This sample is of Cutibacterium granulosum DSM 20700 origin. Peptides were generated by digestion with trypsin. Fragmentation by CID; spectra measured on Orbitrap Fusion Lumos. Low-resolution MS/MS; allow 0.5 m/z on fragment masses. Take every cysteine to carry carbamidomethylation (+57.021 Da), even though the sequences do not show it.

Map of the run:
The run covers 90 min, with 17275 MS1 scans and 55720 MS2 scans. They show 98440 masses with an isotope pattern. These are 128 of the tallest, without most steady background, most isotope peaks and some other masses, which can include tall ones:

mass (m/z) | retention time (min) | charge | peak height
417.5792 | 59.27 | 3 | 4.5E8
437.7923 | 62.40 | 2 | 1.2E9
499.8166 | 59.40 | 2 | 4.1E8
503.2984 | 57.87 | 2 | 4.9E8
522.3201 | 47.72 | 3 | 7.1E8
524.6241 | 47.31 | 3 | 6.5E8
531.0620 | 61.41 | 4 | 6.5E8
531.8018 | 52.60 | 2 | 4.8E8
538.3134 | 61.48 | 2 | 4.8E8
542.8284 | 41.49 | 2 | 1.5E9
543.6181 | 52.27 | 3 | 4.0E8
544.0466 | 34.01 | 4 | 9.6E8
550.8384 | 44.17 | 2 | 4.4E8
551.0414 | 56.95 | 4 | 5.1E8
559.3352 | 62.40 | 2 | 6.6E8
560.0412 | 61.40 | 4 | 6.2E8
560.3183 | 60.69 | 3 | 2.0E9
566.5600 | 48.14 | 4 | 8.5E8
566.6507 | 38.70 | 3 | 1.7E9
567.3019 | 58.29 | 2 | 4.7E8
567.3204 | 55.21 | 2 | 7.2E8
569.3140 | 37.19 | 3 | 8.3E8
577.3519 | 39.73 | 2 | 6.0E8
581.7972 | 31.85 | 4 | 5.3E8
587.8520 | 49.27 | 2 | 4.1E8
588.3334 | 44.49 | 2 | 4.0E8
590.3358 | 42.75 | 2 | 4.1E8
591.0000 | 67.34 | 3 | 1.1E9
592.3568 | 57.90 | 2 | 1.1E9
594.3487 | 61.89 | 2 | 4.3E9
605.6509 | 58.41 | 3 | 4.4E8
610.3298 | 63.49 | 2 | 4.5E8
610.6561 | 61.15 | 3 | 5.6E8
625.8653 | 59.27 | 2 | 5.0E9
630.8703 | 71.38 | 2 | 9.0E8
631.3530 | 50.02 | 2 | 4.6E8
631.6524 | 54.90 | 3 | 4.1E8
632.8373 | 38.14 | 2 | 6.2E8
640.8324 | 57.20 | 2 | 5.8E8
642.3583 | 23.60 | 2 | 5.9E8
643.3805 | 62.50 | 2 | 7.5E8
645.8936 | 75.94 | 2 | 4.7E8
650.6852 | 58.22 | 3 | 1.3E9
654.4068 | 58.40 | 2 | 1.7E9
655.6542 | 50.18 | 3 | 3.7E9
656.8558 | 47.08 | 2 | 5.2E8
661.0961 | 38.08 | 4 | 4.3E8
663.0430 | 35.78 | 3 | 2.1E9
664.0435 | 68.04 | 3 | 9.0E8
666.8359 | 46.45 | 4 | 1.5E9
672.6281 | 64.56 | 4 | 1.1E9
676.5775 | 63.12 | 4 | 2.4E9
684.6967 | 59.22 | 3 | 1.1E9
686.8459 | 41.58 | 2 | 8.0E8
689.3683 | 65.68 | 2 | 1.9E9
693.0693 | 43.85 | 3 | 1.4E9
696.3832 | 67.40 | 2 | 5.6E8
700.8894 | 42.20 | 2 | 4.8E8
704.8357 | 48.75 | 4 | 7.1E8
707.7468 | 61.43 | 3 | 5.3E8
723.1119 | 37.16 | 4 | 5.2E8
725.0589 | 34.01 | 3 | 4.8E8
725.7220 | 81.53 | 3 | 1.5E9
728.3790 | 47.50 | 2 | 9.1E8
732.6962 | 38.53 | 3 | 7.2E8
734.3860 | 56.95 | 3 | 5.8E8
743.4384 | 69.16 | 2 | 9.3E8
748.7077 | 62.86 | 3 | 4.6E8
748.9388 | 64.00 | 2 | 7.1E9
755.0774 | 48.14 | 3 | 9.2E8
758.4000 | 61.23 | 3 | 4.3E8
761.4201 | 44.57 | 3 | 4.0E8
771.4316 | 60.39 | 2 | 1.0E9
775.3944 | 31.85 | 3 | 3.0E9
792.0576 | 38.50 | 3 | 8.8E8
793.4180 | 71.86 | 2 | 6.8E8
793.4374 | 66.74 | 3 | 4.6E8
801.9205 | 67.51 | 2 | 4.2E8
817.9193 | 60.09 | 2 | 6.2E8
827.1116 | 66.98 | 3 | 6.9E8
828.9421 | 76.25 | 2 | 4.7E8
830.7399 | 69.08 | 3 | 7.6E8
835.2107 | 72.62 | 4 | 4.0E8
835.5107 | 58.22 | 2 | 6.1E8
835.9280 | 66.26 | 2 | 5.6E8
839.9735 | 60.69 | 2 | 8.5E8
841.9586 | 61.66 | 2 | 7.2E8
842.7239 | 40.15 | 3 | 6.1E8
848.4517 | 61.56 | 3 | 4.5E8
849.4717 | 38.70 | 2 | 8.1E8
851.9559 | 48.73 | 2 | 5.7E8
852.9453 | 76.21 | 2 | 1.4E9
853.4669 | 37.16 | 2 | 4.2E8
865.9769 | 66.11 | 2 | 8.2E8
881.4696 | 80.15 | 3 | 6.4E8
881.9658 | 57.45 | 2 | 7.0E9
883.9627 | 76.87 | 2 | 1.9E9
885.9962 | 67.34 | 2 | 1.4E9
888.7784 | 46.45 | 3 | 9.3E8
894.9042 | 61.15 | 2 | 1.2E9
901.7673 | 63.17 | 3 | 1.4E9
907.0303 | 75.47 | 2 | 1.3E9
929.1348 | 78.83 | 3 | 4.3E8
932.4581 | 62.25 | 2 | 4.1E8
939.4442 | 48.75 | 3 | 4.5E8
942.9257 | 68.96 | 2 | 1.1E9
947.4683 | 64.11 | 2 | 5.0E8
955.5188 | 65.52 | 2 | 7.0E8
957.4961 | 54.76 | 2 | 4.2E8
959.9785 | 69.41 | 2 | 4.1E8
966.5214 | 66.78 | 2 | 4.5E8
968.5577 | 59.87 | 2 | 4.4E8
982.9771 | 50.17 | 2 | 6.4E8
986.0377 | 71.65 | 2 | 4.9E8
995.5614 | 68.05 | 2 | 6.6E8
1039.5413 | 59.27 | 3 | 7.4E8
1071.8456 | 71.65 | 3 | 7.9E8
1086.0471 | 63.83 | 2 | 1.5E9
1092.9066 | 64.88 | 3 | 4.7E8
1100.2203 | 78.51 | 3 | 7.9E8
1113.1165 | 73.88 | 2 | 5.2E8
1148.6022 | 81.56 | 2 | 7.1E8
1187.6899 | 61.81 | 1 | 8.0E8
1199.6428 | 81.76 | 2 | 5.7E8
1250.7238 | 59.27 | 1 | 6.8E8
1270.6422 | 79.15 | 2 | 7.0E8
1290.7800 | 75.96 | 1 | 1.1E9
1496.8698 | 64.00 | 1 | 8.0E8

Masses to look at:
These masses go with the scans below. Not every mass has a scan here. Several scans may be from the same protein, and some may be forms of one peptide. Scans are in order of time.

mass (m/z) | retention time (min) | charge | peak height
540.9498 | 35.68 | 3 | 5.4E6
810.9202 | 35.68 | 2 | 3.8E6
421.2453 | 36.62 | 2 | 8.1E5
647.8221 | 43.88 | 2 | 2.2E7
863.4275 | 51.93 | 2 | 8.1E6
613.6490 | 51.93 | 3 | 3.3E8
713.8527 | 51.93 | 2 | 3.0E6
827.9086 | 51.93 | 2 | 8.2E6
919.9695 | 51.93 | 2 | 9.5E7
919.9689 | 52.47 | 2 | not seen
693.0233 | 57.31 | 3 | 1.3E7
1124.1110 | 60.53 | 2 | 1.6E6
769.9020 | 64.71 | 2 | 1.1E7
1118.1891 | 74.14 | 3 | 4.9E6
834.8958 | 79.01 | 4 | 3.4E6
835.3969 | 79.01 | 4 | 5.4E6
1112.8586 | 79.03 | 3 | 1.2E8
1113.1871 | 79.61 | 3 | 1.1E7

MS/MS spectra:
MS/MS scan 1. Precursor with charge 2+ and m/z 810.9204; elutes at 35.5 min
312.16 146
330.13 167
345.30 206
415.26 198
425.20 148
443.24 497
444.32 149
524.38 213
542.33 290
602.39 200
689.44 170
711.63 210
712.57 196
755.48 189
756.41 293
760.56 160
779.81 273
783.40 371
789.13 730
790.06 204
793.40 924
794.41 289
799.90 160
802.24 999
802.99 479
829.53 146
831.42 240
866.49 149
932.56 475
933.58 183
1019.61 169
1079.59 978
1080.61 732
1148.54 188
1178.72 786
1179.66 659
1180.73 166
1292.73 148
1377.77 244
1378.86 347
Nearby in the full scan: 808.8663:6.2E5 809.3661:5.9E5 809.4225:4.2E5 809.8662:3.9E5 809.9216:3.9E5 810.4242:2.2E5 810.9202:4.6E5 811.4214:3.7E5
Best candidate: TPMIVFTNDEKTPK
Assignment confidence: confident, 99%
Next best: none
Source protein: Pyruvate kinase (L860_01990, A0A9X5LWA9)
Fragment annotation: b3-H2O at 312.16; b3 at 330.13; y3 at 345.30; a4 at 415.26; b4-H2O at 425.20; b4 at 443.24; b4 M+1 at 444.32; b5-H2O at 524.38; b5 at 542.33; y5 at 602.39; b6 at 689.44; y13²⁺ at 760.56; prec-H2O²⁺ at 802.24; y7 at 831.42; y8 at 932.56; y8 M+1 at 933.58; b9 at 1019.61; y9 at 1079.59; y9 M+1 at 1080.61; b10 at 1148.54; y10 at 1178.72; y10 M+1 at 1179.66; b12 at 1377.77

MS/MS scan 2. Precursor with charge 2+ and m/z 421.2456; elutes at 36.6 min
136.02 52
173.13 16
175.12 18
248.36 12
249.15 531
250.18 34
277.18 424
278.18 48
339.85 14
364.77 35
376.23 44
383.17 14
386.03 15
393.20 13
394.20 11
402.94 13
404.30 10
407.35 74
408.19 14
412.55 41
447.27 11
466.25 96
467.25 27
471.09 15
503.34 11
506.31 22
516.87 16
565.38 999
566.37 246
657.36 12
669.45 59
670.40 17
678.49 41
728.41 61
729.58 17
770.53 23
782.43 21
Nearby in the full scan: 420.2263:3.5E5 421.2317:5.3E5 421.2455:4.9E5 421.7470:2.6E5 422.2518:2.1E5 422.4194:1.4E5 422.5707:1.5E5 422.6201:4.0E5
Best candidate: YIVAFTK
Assignment confidence: confident, 99%
Next best: none
Source protein: Pyruvate kinase (L860_01990, A0A9X5LWA9)
Fragment annotation: a2 at 249.15; b2 at 277.18; b3 at 376.23; b4 at 447.27; y4 at 466.25; y4 M+1 at 467.25; y5 at 565.38; y5 M+1 at 566.37; y6 at 678.49

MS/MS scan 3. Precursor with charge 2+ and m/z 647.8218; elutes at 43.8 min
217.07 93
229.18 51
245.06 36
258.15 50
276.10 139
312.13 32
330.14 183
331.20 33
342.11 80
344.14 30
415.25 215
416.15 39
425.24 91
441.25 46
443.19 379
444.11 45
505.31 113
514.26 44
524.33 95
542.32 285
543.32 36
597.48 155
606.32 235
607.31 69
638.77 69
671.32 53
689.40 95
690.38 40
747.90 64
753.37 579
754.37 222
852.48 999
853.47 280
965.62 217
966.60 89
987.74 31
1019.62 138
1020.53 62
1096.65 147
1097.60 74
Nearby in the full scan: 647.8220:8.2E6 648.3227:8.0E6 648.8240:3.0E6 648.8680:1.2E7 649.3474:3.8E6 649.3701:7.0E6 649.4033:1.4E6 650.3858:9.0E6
Relative to scan 1, the neutral mass is about 326.20 Da lighter. The peaks in common include that scan's b3, b4, b5, b6 and b9. Shifted by that mass: scan 1's y5 to 276.10 (y2 here), y7 to 505.31 (y4 here), y8 to 606.32 (y5 here), y9 to 753.37 (y6 here), y10 to 852.48 (y7 here).
Best candidate: TPMIVFTNDEK
Assignment confidence: confident, 99%
Next best: none
Source protein: Pyruvate kinase (L860_01990, A0A9X5LWA9)
Fragment annotation: y2-H2O at 258.15; y2 at 276.10; b3-H2O at 312.13; b3 at 330.14; a4 at 415.25; b4-H2O at 425.24; b4 at 443.19; b4 M+1 at 444.11; y4 at 505.31; a5 at 514.26; b5-H2O at 524.33; b5 at 542.32; b5 M+1 at 543.32; y10²⁺ at 597.48; y5 at 606.32; y5 M+1 at 607.31; prec-H2O²⁺ at 638.77; b6-H2O at 671.32; b6 at 689.40; b6 M+1 at 690.38; y6 at 753.37; y6 M+1 at 754.37; y7 at 852.48; y7 M+1 at 853.47; y8 at 965.62; y8 M+1 at 966.60; b9 at 1019.62; b9 M+1 at 1020.53; y9 at 1096.65; y9 M+1 at 1097.60

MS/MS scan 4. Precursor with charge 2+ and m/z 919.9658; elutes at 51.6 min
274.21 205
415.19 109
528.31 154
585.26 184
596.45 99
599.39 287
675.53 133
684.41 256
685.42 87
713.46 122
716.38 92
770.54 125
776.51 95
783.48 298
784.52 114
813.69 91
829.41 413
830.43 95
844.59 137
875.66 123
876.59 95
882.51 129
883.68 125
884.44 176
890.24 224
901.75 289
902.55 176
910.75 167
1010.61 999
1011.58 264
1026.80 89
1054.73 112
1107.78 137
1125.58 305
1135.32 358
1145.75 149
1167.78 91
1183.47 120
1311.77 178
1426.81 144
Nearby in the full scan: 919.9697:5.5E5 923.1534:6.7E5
Best candidate: IADIDWDPHTTGGIISK
Assignment confidence: probable, 90%
Next best: none
Source protein: Pyruvate kinase (L860_01990, A0A9X5LWA9)
Fragment annotation: b5 at 528.31; y7 at 675.53; y14²⁺ at 770.54; y8 at 776.51; b7 at 829.41; b7 M+1 at 830.43; y10 at 1010.61; y10 M+1 at 1011.58; y11 at 1125.58; y12 at 1311.77; y13 at 1426.81

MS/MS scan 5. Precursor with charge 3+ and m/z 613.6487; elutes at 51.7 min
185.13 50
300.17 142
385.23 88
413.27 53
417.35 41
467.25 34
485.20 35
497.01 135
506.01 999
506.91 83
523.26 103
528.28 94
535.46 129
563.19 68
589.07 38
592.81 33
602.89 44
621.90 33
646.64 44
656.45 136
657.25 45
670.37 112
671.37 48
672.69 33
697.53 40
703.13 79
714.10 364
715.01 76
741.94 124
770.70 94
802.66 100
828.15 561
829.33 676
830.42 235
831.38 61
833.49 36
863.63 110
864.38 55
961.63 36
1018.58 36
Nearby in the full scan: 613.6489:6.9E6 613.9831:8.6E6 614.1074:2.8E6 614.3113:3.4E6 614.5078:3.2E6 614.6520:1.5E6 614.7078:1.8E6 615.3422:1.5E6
Same neutral mass as scan 4, at another charge and at about the same time. Shared peaks include scan 4's b5, b7 and y14²⁺.
Best candidate: IADIDWDPHTTGGIISK
Assignment confidence: probable, 90%
Next best: none
Source protein: Pyruvate kinase (L860_01990, A0A9X5LWA9)
Fragment annotation: b2 at 185.13; b3 at 300.17; a4 at 385.23; b4 at 413.27; y10-H2O²⁺ at 497.01; y10²⁺ at 506.01; b9-H2O²⁺ at 523.26; b5 at 528.28; y11²⁺ at 563.19; y12²⁺ at 656.45; y13²⁺ at 714.10; y14²⁺ at 770.70; y15²⁺ at 828.15; b7 at 829.33; b7 M+1 at 830.42; y16²⁺ at 863.63

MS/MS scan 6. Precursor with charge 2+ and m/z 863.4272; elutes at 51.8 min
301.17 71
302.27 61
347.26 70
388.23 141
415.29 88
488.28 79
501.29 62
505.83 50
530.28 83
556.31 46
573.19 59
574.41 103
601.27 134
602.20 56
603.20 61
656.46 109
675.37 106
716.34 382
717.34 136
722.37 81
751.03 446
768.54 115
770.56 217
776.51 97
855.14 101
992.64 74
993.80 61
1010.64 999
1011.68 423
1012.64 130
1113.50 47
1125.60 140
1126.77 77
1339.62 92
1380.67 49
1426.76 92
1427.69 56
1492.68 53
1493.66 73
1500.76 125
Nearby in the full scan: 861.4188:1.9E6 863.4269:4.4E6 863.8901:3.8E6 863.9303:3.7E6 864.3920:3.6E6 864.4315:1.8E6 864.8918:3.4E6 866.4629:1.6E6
Relative to scan 4, the neutral mass is about 113.08 Da lighter. The two peak together, so the shorter may have broken off the longer in the ion source. Shared peaks include scan 4's y7, y8, y10, y11, y13 and y14²⁺. Moved by the same mass: scan 4's b5 to 415.29 (b4 here), b7 to 716.34 (b6 here).
Best candidate: ADIDWDPHTTGGIISK
Assignment confidence: confident, 99%
Next best: none
Source protein: Pyruvate kinase (L860_01990, A0A9X5LWA9)
Fragment annotation: y3 at 347.26; b4 at 415.29; y10²⁺ at 505.83; y6-H2O at 556.31; a5 at 573.19; y6 at 574.41; b5 at 601.27; b5 M+1 at 602.20; y12²⁺ at 656.46; y7 at 675.37; b6 at 716.34; b6 M+1 at 717.34; y14²⁺ at 770.56; y8 at 776.51; y10-H2O at 992.64; y10 at 1010.64; y10 M+1 at 1011.68; y11 at 1125.60; y11 M+1 at 1126.77; y13 at 1426.76; y13 M+1 at 1427.69; b14 at 1492.68

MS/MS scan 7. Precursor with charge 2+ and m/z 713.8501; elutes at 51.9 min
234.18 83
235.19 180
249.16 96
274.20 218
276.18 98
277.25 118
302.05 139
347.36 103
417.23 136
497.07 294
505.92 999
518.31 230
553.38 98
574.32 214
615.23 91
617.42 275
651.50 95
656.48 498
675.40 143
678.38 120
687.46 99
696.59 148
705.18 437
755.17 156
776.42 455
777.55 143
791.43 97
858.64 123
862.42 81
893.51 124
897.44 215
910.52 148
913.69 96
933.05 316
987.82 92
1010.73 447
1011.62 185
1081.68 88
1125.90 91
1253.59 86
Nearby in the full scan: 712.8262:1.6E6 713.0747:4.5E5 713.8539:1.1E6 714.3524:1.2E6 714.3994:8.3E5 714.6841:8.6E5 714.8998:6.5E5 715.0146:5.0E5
Against scan 6, the neutral mass is about 299.15 Da lighter. The two peak together, so the shorter may have broken off the longer in the ion source. Shared peaks include that scan's y3, y6, y7, y8, y10, y10²⁺ and y12²⁺. Moved by the same mass: scan 6's b5 to 302.05 (b2 here), b6 to 417.23 (b3 here).
Best candidate: DWDPHTTGGIISK
Assignment confidence: confident, 99%
Next best: none
Source protein: Pyruvate kinase (L860_01990, A0A9X5LWA9)
Fragment annotation: y2 at 234.18; a2 at 274.20; b2 at 302.05; y3 at 347.36; b3 at 417.23; y10²⁺ at 505.92; y6 at 574.32; y12²⁺ at 656.48; y7 at 675.40; prec-H2O²⁺ at 705.18; y8 at 776.42; y8 M+1 at 777.55; b8 at 910.52; y9 at 913.69; y10 at 1010.73; y10 M+1 at 1011.62

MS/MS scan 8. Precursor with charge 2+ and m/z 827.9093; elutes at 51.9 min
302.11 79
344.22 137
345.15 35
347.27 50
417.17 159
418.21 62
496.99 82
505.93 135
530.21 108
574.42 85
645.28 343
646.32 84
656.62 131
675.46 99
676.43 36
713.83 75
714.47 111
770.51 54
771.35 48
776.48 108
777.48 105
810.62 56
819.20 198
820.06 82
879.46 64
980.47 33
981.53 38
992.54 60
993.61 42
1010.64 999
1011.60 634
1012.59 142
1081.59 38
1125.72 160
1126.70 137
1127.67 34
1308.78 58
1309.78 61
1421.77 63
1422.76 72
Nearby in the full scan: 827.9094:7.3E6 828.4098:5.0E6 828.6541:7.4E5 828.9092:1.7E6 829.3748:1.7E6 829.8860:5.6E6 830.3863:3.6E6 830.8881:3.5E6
Relative to scan 6, the neutral mass is about 71.04 Da lighter. The two peak together, so the shorter may have broken off the longer in the ion source. Recurring here: that scan's y6, y7, y8, y10, y10²⁺, y11, y12²⁺ and y14²⁺. Moved by the same mass: that scan's b4 to 344.22 (b3 here), b5 to 530.21 (b4 here), b6 to 645.28 (b5 here), b14 to 1421.77 (b13 here).
Best candidate: DIDWDPHTTGGIISK
Assignment confidence: confident, 99%
Next best: none
Source protein: Pyruvate kinase (L860_01990, A0A9X5LWA9)
Fragment annotation: b3 at 344.22; y3 at 347.27; y10-H2O²⁺ at 496.99; y10²⁺ at 505.93; b4 at 530.21; y6 at 574.42; b5 at 645.28; b5 M+1 at 646.32; y12²⁺ at 656.62; y7 at 675.46; y7 M+1 at 676.43; y13²⁺ at 713.83; y14²⁺ at 770.51; y8 at 776.48; prec-H2O²⁺ at 819.20; b7 at 879.46; b8 at 980.47; y10-H2O at 992.54; y10 at 1010.64; y10 M+1 at 1011.60; b9 at 1081.59; y11 at 1125.72; y11 M+1 at 1126.70; b12 at 1308.78; b13 at 1421.77

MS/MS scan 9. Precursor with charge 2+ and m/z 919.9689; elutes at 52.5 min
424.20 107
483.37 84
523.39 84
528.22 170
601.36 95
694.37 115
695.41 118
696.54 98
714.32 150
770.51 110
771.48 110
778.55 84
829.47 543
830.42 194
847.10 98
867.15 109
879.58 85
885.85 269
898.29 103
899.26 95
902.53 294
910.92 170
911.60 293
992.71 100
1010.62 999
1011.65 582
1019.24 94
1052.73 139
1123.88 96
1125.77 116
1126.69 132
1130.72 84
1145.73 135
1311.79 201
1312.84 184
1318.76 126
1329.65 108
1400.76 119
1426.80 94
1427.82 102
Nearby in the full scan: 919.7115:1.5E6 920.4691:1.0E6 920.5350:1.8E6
Same neutral mass as scan 5, at another charge. Shared peaks include that scan's b5, b7 and y14²⁺.
Best candidate: IADIDWDPHTTGGIISK
Assignment confidence: probable, 90%
Next best: none
Source protein: Pyruvate kinase (L860_01990, A0A9X5LWA9)
Fragment annotation: b5 at 528.22; b6 at 714.32; y14²⁺ at 770.51; b7 at 829.47; b7 M+1 at 830.42; b16²⁺ at 847.10; prec-H2O²⁺ at 910.92; y10-H2O at 992.71; y10 at 1010.62; y10 M+1 at 1011.65; y11 at 1125.77; y12 at 1311.79; y12 M+1 at 1312.84; y13 at 1426.80; y13 M+1 at 1427.82

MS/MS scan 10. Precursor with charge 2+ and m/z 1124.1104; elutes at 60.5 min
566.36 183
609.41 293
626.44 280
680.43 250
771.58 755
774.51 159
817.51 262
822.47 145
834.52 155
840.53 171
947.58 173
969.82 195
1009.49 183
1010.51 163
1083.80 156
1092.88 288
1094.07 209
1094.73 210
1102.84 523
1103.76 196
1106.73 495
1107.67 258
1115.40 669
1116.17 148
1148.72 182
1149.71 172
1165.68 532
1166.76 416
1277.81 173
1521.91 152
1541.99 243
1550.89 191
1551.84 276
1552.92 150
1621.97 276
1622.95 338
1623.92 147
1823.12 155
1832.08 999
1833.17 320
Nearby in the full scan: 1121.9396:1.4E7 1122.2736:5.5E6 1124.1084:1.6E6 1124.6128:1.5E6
Best candidate: PVIVATQMLESMIHAPRPTR
Assignment confidence: probable, 90%
Next best: none
Source protein: Pyruvate kinase (L860_01990, A0A9X5LWA9)
Fragment annotation: y5-NH3 at 609.41; y5 at 626.44; y6-NH3 at 680.43; y7-NH3 at 817.51; b8-H2O at 822.47; y7 at 834.52; b8 at 840.53; y8 at 947.58; y17²⁺ at 969.82; prec-H2O²⁺ at 1115.40; y10-NH3 at 1148.72; y10 at 1165.68; y10 M+1 at 1166.76; y11-NH3 at 1277.81; y13-NH3 at 1521.91; b14 at 1550.89; b15 at 1621.97; b15 M+1 at 1622.95

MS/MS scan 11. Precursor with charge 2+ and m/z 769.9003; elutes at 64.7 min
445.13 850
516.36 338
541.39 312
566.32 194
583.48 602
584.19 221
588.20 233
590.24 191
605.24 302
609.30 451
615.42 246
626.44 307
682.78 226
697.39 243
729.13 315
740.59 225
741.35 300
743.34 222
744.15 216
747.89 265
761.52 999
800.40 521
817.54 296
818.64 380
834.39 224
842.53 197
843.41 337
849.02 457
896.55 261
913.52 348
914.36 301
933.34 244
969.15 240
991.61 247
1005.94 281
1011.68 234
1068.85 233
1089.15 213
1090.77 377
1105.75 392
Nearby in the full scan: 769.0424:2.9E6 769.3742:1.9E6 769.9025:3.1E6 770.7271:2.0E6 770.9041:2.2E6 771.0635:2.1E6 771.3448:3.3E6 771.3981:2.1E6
Relative to scan 10, this peptide measures about 708.42 Da lighter. Recurring here: scan 10's y5 and y7. Shifted by that mass: scan 10's b14 to 842.53 (b7 here), b15 to 913.52 (b8 here).
Best candidate: MLESMIHAPRPTR
Assignment confidence: likely, 80%
Next best: none
Source protein: Pyruvate kinase (L860_01990, A0A9X5LWA9), if the peptide is right
Fragment annotation: y10²⁺ at 583.48; y5 at 626.44; y6 at 697.39; y7-NH3 at 817.54; y7 at 834.39; b7 at 842.53; b8 at 913.52

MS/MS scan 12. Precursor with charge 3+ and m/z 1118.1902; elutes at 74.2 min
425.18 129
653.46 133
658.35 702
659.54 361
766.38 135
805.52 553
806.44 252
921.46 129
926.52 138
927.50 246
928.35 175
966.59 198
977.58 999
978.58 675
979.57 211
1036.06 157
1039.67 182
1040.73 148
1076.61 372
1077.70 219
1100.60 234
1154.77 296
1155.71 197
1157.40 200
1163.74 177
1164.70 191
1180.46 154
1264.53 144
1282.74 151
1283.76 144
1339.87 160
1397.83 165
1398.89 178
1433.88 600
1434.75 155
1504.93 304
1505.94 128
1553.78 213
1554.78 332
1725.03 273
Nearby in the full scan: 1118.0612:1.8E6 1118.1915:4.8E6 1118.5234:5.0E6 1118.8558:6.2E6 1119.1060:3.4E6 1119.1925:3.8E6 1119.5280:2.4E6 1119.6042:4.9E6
Best candidate: AEAADVANAILDGADGVM(+15.99)TSAETSVGDFPGETVR
Assignment confidence: probable, 90%
Next best: none
Source protein: Pyruvate kinase (L860_01990, A0A9X5LWA9)
Fragment annotation: y6 at 658.35; y6 M+1 at 659.54; y7 at 805.52; y7 M+1 at 806.44; b10 at 926.52; y9 at 977.58; y20²⁺ or b22-H2O²⁺ at 1036.06; b11 at 1039.67; b11 M+1 at 1040.73; y10 at 1076.61; y10 M+1 at 1077.70; b12 at 1154.77; b12 M+1 at 1155.71; y23²⁺ at 1157.40; y11 at 1163.74; b14 at 1282.74; b14 M+1 at 1283.76; b15 at 1397.83; y28²⁺ at 1398.89; b17 at 1553.78

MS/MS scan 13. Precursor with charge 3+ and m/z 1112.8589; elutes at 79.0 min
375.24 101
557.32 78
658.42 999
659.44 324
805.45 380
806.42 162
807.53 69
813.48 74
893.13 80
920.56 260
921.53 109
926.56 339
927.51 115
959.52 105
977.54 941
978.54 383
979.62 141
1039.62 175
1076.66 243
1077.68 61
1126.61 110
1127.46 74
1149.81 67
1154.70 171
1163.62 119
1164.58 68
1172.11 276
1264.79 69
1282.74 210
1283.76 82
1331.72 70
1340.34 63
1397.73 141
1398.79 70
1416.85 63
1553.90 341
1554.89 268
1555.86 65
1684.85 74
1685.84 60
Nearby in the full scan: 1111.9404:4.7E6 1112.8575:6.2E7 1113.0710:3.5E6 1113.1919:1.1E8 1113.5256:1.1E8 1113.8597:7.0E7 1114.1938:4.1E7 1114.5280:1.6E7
Compared with scan 12, the neutral mass is about 15.99 Da lighter. Recurring here: scan 12's b14, b15, b17, y6, y7, y9, y10 and y11. Moved by the same mass, divided by the ion's charge: scan 12's y23²⁺ to 1149.81.
Best candidate: AEAADVANAILDGADGVMTSAETSVGDFPGETVR
Assignment confidence: confident, 99%
Next best: none
Source protein: Pyruvate kinase (L860_01990, A0A9X5LWA9)
Fragment annotation: y3 at 375.24; b6 at 557.32; y6 at 658.42; y6 M+1 at 659.44; y7 at 805.45; y7 M+1 at 806.42; b9 at 813.48; y8 at 920.56; y8 M+1 at 921.53; b10 at 926.56; b10 M+1 at 927.51; y9-H2O at 959.52; y9 at 977.54; y9 M+1 at 978.54; b11 at 1039.62; y10 at 1076.66; y10 M+1 at 1077.68; a12 at 1126.61; y23²⁺ at 1149.81; b12 at 1154.70; y11 at 1163.62; y11 M+1 at 1164.58; b14 at 1282.74; b14 M+1 at 1283.76; b28²⁺ at 1340.34; b15 at 1397.73; b15 M+1 at 1398.79; b17 at 1553.90; b17 M+1 at 1554.89; b18 at 1684.85; b18 M+1 at 1685.84

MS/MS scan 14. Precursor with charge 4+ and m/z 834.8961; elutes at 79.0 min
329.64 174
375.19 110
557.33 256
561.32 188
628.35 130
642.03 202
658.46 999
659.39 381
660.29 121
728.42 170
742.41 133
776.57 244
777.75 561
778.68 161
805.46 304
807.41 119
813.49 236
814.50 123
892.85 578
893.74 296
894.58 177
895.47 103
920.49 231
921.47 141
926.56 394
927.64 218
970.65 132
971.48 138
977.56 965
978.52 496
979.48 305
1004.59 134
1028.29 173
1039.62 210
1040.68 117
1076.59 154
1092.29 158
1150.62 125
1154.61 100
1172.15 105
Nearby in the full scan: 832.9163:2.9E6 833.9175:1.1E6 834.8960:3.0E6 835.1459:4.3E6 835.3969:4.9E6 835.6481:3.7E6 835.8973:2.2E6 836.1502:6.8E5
The same neutral mass as scan 13, at another charge and at about the same time. Shared peaks include scan 13's b11, b12, y3, y6, y7, y8, y9 and y10.
Best candidate: AEAADVANAILDGADGVMTSAETSVGDFPGETVR
Assignment confidence: confident, 99%
Next best: none
Source protein: Pyruvate kinase (L860_01990, A0A9X5LWA9)
Fragment annotation: y3 at 375.19; b6 at 557.33; y5 at 561.32; b7 at 628.35; b14²⁺ at 642.03; y6 at 658.46; y6 M+1 at 659.39; b8 at 742.41; y15²⁺ at 776.57; b17²⁺ at 777.75; y7 at 805.46; b9 at 813.49; b9 M+1 at 814.50; y17²⁺ at 892.85; y8 at 920.49; y8 M+1 at 921.47; b10 at 926.56; b10 M+1 at 927.64; y19²⁺ at 970.65; y9 at 977.56; y9 M+1 at 978.52; y20²⁺ or b22-H2O²⁺ at 1028.29; b11 at 1039.62; b11 M+1 at 1040.68; y10 at 1076.59; y22²⁺ at 1092.29; b12 at 1154.61

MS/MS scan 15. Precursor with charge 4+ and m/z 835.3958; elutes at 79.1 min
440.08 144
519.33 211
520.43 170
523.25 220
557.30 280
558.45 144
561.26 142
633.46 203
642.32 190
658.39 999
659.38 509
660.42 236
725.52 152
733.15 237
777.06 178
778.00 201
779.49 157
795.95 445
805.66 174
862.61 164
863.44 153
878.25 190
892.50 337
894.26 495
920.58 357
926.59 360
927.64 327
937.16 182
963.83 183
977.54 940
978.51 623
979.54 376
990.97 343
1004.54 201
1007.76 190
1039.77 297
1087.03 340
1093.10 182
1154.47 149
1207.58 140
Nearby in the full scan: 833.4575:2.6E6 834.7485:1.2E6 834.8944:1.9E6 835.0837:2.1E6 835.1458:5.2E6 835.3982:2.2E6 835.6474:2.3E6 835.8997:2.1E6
Best candidate: AEAADVANAILDGADGVMTSAETSVGDFPGETVR selected as M+2
Assignment confidence: likely, 80%
Next best: AEAADVAN(+0.98)AILDGADGVMTSAETSVGDFPGETVR selected as M+1 (unlikely, 10%)
Either deamidation, or the instrument picked a heavier isotope.
Source protein: Pyruvate kinase (L860_01990, A0A9X5LWA9)
Fragment annotation (first sequence): b6 at 557.30; y5 at 561.26; y6 at 658.39; y6 M+1 at 659.38; y14²⁺ at 733.15; y17²⁺ at 892.50; y8 at 920.58; b10 at 926.59; b20²⁺ at 937.16; y9 at 977.54; y9 M+1 at 978.51; b11 at 1039.77

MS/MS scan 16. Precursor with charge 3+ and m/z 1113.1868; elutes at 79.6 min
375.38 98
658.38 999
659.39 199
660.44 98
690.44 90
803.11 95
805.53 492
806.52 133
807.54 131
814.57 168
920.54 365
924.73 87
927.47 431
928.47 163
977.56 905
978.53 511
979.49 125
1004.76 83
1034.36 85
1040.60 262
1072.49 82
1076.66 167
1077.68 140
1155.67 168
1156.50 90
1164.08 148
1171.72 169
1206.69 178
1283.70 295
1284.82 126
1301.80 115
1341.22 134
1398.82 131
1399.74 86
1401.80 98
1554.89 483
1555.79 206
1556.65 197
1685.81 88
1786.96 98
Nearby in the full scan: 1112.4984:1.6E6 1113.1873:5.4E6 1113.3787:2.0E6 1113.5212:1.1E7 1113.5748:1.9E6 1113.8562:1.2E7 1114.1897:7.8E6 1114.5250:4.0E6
Relative to scan 14, this peptide measures about 0.98 Da heavier. The peaks in common include scan 14's y3, y6, y7, y8, y9 and y10.
Best candidate: AEAADVAN(+0.98)AILDGADGVMTSAETSVGDFPGETVR
Assignment confidence: likely, 75%
Next best: none
Source protein: Pyruvate kinase (L860_01990, A0A9X5LWA9), if the peptide is right
Fragment annotation: y3 at 375.38; y6 at 658.38; y6 M+1 at 659.39; y7 at 805.53; y7 M+1 at 806.52; b9 at 814.57; y8 at 920.54; b10 at 927.47; b10 M+1 at 928.47; y9 at 977.56; y9 M+1 at 978.53; b11 at 1040.60; y10 at 1076.66; y10 M+1 at 1077.68; b12 at 1155.67; b12 M+1 at 1156.50; b14 at 1283.70; b14 M+1 at 1284.82; b15 at 1398.82; b15 M+1 at 1399.74; b17 at 1554.89; b17 M+1 at 1555.79; b18 at 1685.81; b19 at 1786.96

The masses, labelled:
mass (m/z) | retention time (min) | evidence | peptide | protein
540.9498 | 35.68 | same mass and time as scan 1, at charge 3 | TPMIVFTNDEKTPK | Pyruvate kinase (A0A9X5LWA9)
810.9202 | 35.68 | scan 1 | TPMIVFTNDEKTPK | Pyruvate kinase (A0A9X5LWA9)
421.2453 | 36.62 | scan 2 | YIVAFTK | Pyruvate kinase (A0A9X5LWA9)
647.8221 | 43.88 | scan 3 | TPMIVFTNDEK | Pyruvate kinase (A0A9X5LWA9)
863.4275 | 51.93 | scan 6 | ADIDWDPHTTGGIISK | Pyruvate kinase (A0A9X5LWA9)
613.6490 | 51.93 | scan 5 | IADIDWDPHTTGGIISK | Pyruvate kinase (A0A9X5LWA9)
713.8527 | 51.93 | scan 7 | DWDPHTTGGIISK | Pyruvate kinase (A0A9X5LWA9)
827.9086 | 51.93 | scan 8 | DIDWDPHTTGGIISK | Pyruvate kinase (A0A9X5LWA9)
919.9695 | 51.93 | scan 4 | IADIDWDPHTTGGIISK | Pyruvate kinase (A0A9X5LWA9)
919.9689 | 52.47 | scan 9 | IADIDWDPHTTGGIISK | Pyruvate kinase (A0A9X5LWA9)
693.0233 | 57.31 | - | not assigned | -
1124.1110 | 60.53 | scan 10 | PVIVATQMLESMIHAPRPTR | Pyruvate kinase (A0A9X5LWA9)
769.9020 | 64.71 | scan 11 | MLESMIHAPRPTR (uncertain) | Pyruvate kinase (A0A9X5LWA9), if the peptide is right
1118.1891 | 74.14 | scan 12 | AEAADVANAILDGADGVM(+15.99)TSAETSVGDFPGETVR | Pyruvate kinase (A0A9X5LWA9)
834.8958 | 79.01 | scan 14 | AEAADVANAILDGADGVMTSAETSVGDFPGETVR | Pyruvate kinase (A0A9X5LWA9)
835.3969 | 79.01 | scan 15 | AEAADVANAILDGADGVMTSAETSVGDFPGETVR selected as M+2 (uncertain) | Pyruvate kinase (A0A9X5LWA9)
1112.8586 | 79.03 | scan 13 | AEAADVANAILDGADGVMTSAETSVGDFPGETVR | Pyruvate kinase (A0A9X5LWA9)
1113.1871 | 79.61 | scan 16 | AEAADVAN(+0.98)AILDGADGVMTSAETSVGDFPGETVR (uncertain) | Pyruvate kinase (A0A9X5LWA9), if the peptide is right

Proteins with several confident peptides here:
- Scans 1, 2, 3, 4, 5, 6, 7, 8, 9, 10, 12, 13, 14 and 15: 9 peptides of Pyruvate kinase (L860_01990, A0A9X5LWA9). These scans cover residues 257-310, 327-343, 356-362 and 377-390 of its 458 residues. Scans 11 and 16 may belong here too.